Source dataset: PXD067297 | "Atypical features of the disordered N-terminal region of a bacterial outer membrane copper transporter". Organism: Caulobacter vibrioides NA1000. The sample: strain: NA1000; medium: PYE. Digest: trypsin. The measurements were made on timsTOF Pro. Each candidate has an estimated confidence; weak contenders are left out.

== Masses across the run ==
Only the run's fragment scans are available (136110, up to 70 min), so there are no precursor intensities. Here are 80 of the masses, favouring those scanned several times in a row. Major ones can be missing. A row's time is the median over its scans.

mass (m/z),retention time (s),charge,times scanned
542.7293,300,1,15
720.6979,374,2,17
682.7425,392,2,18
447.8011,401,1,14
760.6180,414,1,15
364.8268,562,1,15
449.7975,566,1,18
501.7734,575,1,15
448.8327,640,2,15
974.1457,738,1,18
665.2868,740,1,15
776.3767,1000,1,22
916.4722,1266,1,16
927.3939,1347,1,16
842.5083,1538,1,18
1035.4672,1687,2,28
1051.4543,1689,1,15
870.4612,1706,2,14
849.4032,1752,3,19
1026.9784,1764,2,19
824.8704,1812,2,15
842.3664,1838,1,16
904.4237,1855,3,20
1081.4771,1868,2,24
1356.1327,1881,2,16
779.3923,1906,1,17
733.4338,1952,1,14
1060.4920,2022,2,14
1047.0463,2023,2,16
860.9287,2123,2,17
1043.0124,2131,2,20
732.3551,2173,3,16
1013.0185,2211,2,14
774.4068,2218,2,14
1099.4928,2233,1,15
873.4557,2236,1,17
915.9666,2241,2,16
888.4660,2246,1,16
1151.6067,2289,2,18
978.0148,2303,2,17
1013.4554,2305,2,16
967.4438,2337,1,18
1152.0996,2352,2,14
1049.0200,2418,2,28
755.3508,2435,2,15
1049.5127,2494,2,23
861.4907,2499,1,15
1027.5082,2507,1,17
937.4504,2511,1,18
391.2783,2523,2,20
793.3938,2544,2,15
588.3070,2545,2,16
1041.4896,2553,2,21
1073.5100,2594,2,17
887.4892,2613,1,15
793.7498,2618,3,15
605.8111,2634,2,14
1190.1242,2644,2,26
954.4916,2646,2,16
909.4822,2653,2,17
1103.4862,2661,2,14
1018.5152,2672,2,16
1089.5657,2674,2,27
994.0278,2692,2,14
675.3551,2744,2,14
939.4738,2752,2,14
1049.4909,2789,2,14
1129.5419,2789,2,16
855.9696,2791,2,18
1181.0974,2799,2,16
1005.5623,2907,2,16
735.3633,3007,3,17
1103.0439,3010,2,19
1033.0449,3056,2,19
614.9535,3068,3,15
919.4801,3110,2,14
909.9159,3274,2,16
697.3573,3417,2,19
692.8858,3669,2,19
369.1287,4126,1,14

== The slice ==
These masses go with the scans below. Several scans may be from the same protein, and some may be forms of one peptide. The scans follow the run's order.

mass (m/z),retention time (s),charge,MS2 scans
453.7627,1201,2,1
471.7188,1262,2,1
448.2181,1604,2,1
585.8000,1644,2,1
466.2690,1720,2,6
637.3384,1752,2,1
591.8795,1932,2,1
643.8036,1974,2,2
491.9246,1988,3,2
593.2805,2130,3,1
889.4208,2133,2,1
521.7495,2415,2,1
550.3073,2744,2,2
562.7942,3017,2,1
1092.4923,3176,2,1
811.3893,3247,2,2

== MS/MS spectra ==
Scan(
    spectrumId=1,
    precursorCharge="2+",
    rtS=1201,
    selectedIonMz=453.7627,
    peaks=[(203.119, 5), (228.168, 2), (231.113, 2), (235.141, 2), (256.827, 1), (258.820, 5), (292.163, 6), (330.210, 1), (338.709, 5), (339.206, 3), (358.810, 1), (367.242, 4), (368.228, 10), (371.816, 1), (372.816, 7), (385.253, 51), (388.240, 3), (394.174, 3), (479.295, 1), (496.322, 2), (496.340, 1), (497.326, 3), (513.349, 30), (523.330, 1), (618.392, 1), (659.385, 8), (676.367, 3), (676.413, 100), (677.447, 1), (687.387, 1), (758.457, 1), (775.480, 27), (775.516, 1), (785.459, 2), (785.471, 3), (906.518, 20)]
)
Proposed peptide: MVYKPLR
Conf.: high
Peaks accounted for: y3 = 385.253; y4 = 513.349; y5 = 676.413; y5^2 = 338.709; y6 = 775.480; y6^2 = 388.240; b2 = 231.113; b3 = 394.174; y3-H2O = 367.242; y3-NH3 = 368.228; y4-NH3 = 496.322; y5-NH3 = 659.385; y6-NH3 = 758.457; a2 = 203.119; precursor = 906.518; internal-YK = 292.163

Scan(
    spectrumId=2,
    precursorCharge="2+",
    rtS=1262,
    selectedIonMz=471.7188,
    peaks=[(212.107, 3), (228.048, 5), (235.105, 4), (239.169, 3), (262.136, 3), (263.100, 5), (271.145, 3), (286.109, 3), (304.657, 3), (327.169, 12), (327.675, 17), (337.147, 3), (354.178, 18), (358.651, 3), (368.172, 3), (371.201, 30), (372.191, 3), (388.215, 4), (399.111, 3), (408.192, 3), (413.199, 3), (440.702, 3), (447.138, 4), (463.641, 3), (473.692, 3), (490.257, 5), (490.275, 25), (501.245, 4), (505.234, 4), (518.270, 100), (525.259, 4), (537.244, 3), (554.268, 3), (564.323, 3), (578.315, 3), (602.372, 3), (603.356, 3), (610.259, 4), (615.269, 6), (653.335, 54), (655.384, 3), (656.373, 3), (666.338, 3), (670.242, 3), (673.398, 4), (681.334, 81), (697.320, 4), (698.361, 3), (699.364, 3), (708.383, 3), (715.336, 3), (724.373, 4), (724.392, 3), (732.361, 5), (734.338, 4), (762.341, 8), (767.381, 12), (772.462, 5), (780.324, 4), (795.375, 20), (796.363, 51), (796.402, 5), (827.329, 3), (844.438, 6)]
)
Proposed peptide: VRDFYNE
Conf.: medium
Peaks accounted for: b3 = 371.201; b4 = 518.270; b5 = 681.334; b6 = 795.375; y5-NH3 = 670.242; b3-NH3 = 354.178; b4-NH3 = 501.245; a4 = 490.275; a6 = 767.381

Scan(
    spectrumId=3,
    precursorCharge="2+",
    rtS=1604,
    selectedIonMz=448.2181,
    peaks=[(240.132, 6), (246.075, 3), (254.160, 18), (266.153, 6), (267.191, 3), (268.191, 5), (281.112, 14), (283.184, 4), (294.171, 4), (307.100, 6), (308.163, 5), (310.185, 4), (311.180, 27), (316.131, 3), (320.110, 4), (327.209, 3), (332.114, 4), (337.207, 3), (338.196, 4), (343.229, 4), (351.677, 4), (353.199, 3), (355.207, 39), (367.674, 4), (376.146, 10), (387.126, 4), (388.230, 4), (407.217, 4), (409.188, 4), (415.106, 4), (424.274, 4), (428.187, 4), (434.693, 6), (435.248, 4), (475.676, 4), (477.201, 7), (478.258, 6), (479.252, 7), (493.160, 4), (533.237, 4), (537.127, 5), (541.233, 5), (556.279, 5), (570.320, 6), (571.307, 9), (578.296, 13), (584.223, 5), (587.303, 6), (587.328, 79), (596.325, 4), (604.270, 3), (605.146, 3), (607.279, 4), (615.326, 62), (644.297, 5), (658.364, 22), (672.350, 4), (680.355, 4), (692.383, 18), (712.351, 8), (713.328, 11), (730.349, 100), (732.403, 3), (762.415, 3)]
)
Proposed peptide: RPTPYDF
Conf.: low
Peaks accounted for: y2 = 281.112; y4 = 541.233; b2 = 254.160; b3 = 355.207; b5 = 615.326; b5^2 = 308.163; b6 = 730.349; b6-NH3 = 713.328; a3 = 327.209; a5 = 587.328; internal-PYD = 376.146

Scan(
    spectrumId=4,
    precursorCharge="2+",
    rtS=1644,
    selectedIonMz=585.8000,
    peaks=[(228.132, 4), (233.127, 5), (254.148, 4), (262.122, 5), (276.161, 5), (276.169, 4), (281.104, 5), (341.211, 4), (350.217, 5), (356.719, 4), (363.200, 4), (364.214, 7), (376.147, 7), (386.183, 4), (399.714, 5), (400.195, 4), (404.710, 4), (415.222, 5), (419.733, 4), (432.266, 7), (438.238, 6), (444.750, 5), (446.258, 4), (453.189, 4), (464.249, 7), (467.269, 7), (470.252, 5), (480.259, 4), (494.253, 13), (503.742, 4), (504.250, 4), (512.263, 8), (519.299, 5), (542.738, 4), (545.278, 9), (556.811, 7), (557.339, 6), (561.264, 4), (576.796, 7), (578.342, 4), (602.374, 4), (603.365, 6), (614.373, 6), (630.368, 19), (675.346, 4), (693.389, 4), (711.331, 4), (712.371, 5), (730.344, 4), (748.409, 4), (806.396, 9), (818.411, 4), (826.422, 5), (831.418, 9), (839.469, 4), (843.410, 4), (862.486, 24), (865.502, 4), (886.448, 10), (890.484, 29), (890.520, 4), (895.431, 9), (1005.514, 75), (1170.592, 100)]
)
Proposed peptide: FKRPTPYDF
Conf.: high
Peaks accounted for: y7 = 895.431; y8^2 = 512.263; b2 = 276.169; b3 = 432.266; b5 = 630.368; b6^2 = 364.214; b7 = 890.484; b8 = 1005.514; b8-H2O^2 = 494.253; a5 = 602.374; a7 = 862.486; precursor-H2O^2 = 576.796; precursor = 1170.592; internal-PYD = 376.147

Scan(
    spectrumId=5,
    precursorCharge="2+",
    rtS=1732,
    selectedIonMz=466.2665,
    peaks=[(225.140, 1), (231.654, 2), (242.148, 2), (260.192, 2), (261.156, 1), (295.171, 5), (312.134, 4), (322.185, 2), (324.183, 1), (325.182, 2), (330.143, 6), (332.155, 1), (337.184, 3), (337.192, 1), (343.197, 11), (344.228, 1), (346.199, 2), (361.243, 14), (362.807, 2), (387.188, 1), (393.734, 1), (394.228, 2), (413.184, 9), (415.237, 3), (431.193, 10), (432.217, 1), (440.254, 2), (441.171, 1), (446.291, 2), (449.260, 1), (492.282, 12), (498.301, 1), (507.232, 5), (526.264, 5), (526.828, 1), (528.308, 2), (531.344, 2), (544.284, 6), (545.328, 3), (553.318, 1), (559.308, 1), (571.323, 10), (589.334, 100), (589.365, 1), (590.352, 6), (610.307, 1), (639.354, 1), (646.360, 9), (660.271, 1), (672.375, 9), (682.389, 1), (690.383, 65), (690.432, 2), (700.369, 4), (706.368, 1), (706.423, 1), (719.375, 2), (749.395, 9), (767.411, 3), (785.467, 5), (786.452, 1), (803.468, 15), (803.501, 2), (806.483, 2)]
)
Proposed peptide: GAITPMTLK
Conf.: high
Peaks accounted for: y2 = 260.192; y3 = 361.243; y4 = 492.282; y5 = 589.334; y5^2 = 295.171; y6 = 690.383; y7 = 803.468; b3 = 242.148; b4 = 343.197; b5 = 440.254; y5-H2O = 571.323; y6-H2O = 672.375; y6-NH3^2 = 337.184; b4-H2O = 325.182; b8-H2O = 767.411; internal-TPMT = 431.193

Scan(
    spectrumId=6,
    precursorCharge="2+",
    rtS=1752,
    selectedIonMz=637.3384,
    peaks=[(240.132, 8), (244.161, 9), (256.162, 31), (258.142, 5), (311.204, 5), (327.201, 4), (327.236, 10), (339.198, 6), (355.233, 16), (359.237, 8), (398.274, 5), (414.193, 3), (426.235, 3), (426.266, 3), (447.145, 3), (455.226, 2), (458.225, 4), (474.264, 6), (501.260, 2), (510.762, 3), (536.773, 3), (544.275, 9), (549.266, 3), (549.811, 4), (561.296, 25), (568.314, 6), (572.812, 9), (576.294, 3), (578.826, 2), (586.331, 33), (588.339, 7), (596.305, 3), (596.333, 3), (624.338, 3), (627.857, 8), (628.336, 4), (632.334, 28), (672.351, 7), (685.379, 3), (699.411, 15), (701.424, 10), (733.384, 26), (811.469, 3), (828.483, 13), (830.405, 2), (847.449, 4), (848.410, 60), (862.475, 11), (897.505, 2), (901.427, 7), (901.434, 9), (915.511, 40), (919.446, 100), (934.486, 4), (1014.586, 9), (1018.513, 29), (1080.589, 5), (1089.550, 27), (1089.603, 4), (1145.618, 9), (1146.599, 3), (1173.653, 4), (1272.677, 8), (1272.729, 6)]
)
Proposed peptide: ALAVADTASDLAR
Conf.: high
Peaks accounted for: y3 = 359.237; y4 = 474.264; y5 = 561.296; y6 = 632.334; y7 = 733.384; y8 = 848.410; y9 = 919.446; y10 = 1018.513; y11 = 1089.550; b3 = 256.162; b4 = 355.233; b5 = 426.266; y5-NH3 = 544.275; y8-H2O = 830.405; y9-H2O = 901.434; y11-NH3^2 = 536.773; b7-H2O = 624.338; a4 = 327.236; a5 = 398.274; precursor-H2O^2 = 628.336
Probable co-eluting peptide: VGTVSQITLEPK, charge 2, m/z 636.36; its peaks: b3 = 258.142; y7 = 828.483; y8 = 915.511; y9 = 1014.586

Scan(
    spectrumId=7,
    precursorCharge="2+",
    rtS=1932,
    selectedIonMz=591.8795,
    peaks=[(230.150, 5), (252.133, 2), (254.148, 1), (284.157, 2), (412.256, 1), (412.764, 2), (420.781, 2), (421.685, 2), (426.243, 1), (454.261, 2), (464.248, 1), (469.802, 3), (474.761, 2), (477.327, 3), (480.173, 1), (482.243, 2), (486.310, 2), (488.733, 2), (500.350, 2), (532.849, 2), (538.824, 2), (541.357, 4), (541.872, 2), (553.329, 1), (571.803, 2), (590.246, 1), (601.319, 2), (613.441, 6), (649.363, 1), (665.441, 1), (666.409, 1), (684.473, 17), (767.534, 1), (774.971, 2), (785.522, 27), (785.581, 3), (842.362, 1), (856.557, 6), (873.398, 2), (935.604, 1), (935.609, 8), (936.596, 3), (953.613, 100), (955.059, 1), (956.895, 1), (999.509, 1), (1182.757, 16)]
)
Proposed peptide: TKPATALVILR
Conf.: high
Peaks accounted for: y4 = 500.350; y5 = 613.441; y6 = 684.473; y7 = 785.522; y8 = 856.557; y9 = 953.613; y10^2 = 541.357; b2 = 230.150; y9-H2O = 935.604; y9-NH3 = 936.596; y10-NH3^2 = 532.849; precursor = 1182.757; internal-PATAL = 454.261; internal-PATALV = 553.329

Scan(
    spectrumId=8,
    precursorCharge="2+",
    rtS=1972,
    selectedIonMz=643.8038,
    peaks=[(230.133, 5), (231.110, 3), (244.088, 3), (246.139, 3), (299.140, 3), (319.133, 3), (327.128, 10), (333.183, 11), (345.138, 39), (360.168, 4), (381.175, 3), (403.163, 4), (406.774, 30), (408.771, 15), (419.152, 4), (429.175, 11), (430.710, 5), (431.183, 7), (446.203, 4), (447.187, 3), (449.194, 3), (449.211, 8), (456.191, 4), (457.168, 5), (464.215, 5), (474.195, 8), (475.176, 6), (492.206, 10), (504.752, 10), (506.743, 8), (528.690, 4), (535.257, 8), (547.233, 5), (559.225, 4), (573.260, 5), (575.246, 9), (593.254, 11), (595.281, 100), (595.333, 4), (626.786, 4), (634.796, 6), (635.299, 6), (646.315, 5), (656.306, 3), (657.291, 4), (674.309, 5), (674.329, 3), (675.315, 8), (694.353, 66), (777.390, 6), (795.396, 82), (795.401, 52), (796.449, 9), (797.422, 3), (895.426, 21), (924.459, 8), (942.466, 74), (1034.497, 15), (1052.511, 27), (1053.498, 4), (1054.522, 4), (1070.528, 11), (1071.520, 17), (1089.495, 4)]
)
Proposed peptide: TDQFTVFDSAR
Conf.: high
Peaks accounted for: y3 = 333.183; y5 = 595.281; y6 = 694.353; y7 = 795.401; y8 = 942.466; y9 = 1070.528; b3 = 345.138; b4 = 492.206; b5 = 593.254; y4-NH3 = 431.183; y7-H2O = 777.390; y8-H2O = 924.459; y9-H2O = 1052.511; y9-NH3 = 1053.498; b3-H2O = 327.128; b4-H2O = 474.195; b4-NH3 = 475.176; b5-H2O = 575.246; b6-H2O = 674.309; a4 = 464.215; precursor-H2O^2 = 634.796; precursor-H2O^2 M+1 = 635.299

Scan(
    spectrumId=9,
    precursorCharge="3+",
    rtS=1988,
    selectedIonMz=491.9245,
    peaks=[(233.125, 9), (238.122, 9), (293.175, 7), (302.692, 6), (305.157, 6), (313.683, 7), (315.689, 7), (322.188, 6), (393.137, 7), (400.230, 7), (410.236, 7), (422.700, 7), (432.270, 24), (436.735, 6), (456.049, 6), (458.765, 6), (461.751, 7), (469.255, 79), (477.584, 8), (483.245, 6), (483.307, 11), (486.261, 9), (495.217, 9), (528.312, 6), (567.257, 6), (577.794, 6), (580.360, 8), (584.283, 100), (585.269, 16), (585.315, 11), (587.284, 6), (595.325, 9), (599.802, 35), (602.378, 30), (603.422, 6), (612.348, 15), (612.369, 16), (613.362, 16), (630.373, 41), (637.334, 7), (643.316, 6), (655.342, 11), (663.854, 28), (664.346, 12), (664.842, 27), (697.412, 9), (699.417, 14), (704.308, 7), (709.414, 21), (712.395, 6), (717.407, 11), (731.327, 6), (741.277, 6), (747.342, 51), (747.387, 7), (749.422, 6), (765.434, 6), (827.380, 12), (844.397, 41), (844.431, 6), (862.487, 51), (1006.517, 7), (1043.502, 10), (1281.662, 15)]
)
Against scan 4, this peptide measures about 303.17 Da heavier. Shared peaks include scan 4's b3 and b5. Moved by the same mass, divided by the ion's charge: that scan's y8^2 to 663.854 (y10^2 here).
Proposed peptide: FKRPTPYDFFR
Conf.: high
Peaks accounted for: y2 = 322.188; y3 = 469.255; y4 = 584.283; y5 = 747.342; y6 = 844.397; y6^2 = 422.700; y9^2 = 599.802; y10^2 = 663.854; b3 = 432.270; b5 = 630.373; b5^2 = 315.689; y2-NH3 = 305.157; y4-NH3 = 567.257; y6-NH3 = 827.380; y10-NH3^2 = 655.342; b5-H2O = 612.369; b6-H2O = 709.414; b7-H2O^2 = 436.735; a5 = 602.378

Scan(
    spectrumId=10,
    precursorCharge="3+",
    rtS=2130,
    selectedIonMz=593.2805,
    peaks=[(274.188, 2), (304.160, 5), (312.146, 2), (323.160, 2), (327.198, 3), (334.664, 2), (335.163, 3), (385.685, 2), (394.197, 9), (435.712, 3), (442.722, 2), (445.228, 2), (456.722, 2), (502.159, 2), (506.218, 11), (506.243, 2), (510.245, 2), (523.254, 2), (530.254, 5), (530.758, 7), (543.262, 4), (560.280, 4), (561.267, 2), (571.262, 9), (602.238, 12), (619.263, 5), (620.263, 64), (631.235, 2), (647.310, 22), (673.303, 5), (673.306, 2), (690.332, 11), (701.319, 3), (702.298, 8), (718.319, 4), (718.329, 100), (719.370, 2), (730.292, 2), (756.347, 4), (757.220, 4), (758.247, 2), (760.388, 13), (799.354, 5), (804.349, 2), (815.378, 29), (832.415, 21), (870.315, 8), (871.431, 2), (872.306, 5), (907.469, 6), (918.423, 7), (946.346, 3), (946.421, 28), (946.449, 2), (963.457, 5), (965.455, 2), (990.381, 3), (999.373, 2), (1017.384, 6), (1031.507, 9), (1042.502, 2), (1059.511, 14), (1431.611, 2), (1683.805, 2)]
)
Proposed peptide: VGHNYFPMIVNSDER
Conf.: high
Peaks accounted for: y2 = 304.160; y4 = 506.218; y5 = 620.263; y7 = 832.415; y8 = 963.457; y9^2 = 530.758; b5 = 571.262; b6 = 718.329; b7 = 815.378; b8 = 946.421; b9 = 1059.511; b9^2 = 530.254; y6-H2O = 701.319; y6-NH3 = 702.298; a5 = 543.262; a6 = 690.332; a8 = 918.423; a9 = 1031.507

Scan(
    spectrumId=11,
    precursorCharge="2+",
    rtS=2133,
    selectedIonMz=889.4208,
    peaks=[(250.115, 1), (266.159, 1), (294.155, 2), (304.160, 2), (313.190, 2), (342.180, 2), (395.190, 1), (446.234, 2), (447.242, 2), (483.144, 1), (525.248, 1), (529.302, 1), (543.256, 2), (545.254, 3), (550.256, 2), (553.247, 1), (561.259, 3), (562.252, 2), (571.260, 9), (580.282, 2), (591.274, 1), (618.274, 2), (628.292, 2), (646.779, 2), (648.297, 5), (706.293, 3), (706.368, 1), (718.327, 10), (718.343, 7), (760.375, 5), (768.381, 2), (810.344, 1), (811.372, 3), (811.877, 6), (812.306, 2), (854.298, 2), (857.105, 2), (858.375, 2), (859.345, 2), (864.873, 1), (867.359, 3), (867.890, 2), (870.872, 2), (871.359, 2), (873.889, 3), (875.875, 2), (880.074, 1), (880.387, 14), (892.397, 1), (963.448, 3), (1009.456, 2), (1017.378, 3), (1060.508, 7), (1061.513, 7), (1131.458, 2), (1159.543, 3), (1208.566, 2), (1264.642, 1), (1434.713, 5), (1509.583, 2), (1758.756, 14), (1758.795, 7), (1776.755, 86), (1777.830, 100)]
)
Same neutral mass as scan 10, in a different charge state and at about the same time. The peaks in common include scan 10's b5, b6, y2 and y8.
Proposed peptide: VGHNYFPMIVNSDER
Conf.: medium
Peaks accounted for: y2 = 304.160; y8 = 963.448; y9 = 1060.508; y13^2 = 811.372; b3 = 294.155; b5 = 571.260; b6 = 718.327; b5-H2O = 553.247; b11-NH3^2 = 628.292; a3 = 266.159; precursor = 1777.830; y13^2 M+1 = 811.877; y9 M+1 = 1061.513

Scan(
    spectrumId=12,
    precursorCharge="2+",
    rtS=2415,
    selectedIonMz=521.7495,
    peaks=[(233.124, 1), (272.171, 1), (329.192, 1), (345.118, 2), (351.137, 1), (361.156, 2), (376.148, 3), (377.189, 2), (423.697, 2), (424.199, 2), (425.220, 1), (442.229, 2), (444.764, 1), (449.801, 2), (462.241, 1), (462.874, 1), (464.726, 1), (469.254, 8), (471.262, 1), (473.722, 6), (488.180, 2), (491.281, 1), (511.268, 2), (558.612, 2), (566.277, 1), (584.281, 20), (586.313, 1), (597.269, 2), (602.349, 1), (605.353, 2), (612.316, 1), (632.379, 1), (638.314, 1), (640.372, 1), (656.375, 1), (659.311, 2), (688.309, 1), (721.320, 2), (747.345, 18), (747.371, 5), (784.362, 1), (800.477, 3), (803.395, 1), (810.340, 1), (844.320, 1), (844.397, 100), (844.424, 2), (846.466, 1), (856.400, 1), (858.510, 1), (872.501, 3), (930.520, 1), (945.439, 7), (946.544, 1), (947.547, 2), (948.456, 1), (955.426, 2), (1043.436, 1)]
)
Relative to scan 9, this peptide measures about 431.27 Da lighter. The peaks in common include that scan's y3, y4, y5 and y6.
Proposed peptide: PTPYDFFR
Conf.: high
Peaks accounted for: y3 = 469.254; y4 = 584.281; y5 = 747.345; y6 = 844.397; y7 = 945.439; b6 = 721.320; internal-PYD = 376.148

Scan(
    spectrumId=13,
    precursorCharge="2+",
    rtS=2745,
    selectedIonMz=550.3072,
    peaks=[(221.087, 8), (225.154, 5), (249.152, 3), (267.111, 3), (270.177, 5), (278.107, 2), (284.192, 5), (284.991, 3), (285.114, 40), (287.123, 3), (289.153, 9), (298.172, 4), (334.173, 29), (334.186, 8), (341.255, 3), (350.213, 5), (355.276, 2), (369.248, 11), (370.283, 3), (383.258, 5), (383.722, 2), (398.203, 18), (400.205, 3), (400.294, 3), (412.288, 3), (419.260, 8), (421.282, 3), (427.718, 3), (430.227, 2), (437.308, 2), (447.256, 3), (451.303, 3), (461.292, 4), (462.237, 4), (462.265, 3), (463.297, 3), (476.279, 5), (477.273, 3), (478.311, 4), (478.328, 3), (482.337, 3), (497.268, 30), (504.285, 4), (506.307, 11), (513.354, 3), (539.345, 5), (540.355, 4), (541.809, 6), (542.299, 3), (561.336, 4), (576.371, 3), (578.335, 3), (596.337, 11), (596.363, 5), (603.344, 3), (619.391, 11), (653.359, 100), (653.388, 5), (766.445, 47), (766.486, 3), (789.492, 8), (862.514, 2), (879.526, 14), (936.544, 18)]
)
Proposed peptide: YGLIGVVIHE
Conf.: high
Peaks accounted for: y2 = 285.114; y3 = 398.203; y4 = 497.268; y5 = 596.337; y6 = 653.359; y7 = 766.445; y7^2 = 383.722; y8 = 879.526; y9 = 936.544; b2 = 221.087; b3 = 334.173; b4 = 447.256; b5 = 504.285; b6 = 603.344; y2-H2O = 267.111; y5-H2O = 578.335; a4 = 419.260; a5 = 476.279; internal-IGV = 270.177; internal-GLI = 284.192; internal-VIH = 350.213; internal-IGVV = 369.248

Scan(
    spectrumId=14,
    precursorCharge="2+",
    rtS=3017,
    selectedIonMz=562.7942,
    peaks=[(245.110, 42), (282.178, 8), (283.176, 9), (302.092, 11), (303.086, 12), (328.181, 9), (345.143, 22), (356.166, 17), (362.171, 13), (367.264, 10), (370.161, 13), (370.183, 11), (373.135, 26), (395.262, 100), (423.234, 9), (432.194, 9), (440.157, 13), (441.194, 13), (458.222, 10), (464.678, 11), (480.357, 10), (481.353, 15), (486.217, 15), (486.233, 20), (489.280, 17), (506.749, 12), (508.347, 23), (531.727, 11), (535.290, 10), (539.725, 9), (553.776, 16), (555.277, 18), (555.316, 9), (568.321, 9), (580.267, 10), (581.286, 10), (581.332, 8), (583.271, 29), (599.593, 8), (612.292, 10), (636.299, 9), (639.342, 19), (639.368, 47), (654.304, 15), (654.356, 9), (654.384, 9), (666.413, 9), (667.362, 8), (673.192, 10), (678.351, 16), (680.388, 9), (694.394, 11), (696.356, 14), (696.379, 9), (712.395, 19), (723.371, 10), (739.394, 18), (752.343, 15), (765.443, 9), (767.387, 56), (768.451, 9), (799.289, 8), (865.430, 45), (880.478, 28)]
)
Proposed peptide: GEDALPALLPE
Conf.: high
Peaks accounted for: y2 = 245.110; y6 = 639.368; b3 = 302.092; b4 = 373.135; b5 = 486.217; b6 = 583.271; b7 = 654.304; b8 = 767.387; b9 = 880.478; b7-H2O = 636.299; a5 = 458.222; a6 = 555.277; a8 = 739.394; internal-ALP = 282.178; internal-LPAL = 395.262

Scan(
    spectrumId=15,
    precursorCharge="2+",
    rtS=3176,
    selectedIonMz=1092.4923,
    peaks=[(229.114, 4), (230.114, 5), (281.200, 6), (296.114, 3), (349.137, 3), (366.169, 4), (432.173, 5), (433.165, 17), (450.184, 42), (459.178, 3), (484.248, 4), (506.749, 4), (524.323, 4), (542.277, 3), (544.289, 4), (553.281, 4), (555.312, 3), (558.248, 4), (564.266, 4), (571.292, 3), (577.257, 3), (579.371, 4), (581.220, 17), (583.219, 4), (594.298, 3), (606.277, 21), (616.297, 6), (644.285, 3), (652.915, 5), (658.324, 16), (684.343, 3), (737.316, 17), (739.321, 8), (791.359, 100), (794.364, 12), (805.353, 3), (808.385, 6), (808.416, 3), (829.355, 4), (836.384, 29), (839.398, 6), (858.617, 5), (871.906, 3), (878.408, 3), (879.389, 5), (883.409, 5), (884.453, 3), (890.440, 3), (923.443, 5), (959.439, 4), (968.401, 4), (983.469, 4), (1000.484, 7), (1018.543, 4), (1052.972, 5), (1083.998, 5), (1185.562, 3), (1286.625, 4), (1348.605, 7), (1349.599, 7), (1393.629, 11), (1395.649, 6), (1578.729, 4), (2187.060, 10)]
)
Proposed peptide: DIVDYMVSQDQVPLMTQSD
Conf.: fairly high
Peaks accounted for: y3 = 349.137; y4 = 450.184; y5 = 581.220; y7 = 791.359; y8 = 890.440; y12 = 1348.605; y14 = 1578.729; b5 = 606.277; b6 = 737.316; b7 = 836.384; b12 = 1393.629; y4-H2O = 432.173; y9-H2O = 1000.484; internal-TQ = 230.114; internal-PLMTQ = 571.292; internal-PLMTQS = 658.324; y12 M+1 = 1349.599

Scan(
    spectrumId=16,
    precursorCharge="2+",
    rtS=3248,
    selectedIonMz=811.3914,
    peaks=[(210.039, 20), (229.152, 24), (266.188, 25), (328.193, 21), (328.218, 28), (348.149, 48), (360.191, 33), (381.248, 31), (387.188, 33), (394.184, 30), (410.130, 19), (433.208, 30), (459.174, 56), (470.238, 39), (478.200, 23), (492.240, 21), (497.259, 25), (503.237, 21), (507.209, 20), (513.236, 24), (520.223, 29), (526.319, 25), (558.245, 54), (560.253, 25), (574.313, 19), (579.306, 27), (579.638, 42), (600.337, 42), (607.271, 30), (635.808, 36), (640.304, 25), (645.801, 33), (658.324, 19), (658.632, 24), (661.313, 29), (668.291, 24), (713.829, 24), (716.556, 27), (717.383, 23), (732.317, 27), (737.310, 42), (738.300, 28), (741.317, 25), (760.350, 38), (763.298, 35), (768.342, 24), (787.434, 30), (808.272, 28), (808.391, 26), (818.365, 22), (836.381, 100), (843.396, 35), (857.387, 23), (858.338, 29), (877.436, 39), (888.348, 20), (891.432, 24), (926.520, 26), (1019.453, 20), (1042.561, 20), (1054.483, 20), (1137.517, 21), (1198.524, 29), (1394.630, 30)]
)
Against scan 15, this peptide measures about 562.20 Da lighter. Shared peaks include that scan's b6 and b7. Shifted by that mass: scan 15's y7 to 229.152 (y2 here).
Proposed peptide: DIVDYMVSQDQVPL
Conf.: medium
Peaks accounted for: y2 = 229.152; y3 = 328.218; b6 = 737.310; b7 = 836.381; b7-H2O = 818.365

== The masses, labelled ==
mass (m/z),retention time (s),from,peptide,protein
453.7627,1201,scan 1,MVYKPLR,aroE
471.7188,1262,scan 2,VRDFYNE (uncertain),"Membrane alanine aminopeptidase (A0A0H3C5Y0), if the peptide is right"
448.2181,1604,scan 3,RPTPYDF (only a guess),"Membrane alanine aminopeptidase (A0A0H3C5Y0), if the peptide is right"
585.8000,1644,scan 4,FKRPTPYDF,Membrane alanine aminopeptidase (A0A0H3C5Y0)
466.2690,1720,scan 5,GAITPMTLK,Membrane alanine aminopeptidase (A0A0H3C5Y0)
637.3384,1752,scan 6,ALAVADTASDLAR,aroE
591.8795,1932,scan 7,TKPATALVILR,Membrane alanine aminopeptidase (A0A0H3C5Y0)
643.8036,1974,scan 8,TDQFTVFDSAR,Membrane alanine aminopeptidase (A0A0H3C5Y0)
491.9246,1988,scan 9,FKRPTPYDFFR,Membrane alanine aminopeptidase (A0A0H3C5Y0)
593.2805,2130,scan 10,VGHNYFPMIVNSDER,Membrane alanine aminopeptidase (A0A0H3C5Y0)
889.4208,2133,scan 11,VGHNYFPMIVNSDER (uncertain),"Membrane alanine aminopeptidase (A0A0H3C5Y0), if the peptide is right"
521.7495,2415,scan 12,PTPYDFFR,Membrane alanine aminopeptidase (A0A0H3C5Y0)
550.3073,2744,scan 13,YGLIGVVIHE,Membrane alanine aminopeptidase (A0A0H3C5Y0)
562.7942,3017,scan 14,GEDALPALLPE,aroE
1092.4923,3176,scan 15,DIVDYMVSQDQVPLMTQSD,Membrane alanine aminopeptidase (A0A0H3C5Y0)
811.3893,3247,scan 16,DIVDYMVSQDQVPL (uncertain),"Membrane alanine aminopeptidase (A0A0H3C5Y0), if the peptide is right"

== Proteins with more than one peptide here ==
- Scans 1, 6 and 14: 3 peptides of Shikimate dehydrogenase (NADP(+)) (aroE, B8GWW0). These scans cover residues 76-88, 181-191 and 225-231 of its 285 residues.
- Scans 4, 5, 7, 8, 9, 10, 12, 13 and 15: 9 peptides of Membrane alanine aminopeptidase (CCNA_01202, A0A0H3C5Y0). These scans cover residues 439-463, 497-515, 526-536, 558-568, 651-661 and 761-769 of its 807 residues. Scans 2, 3, 11 and 16 may belong here too.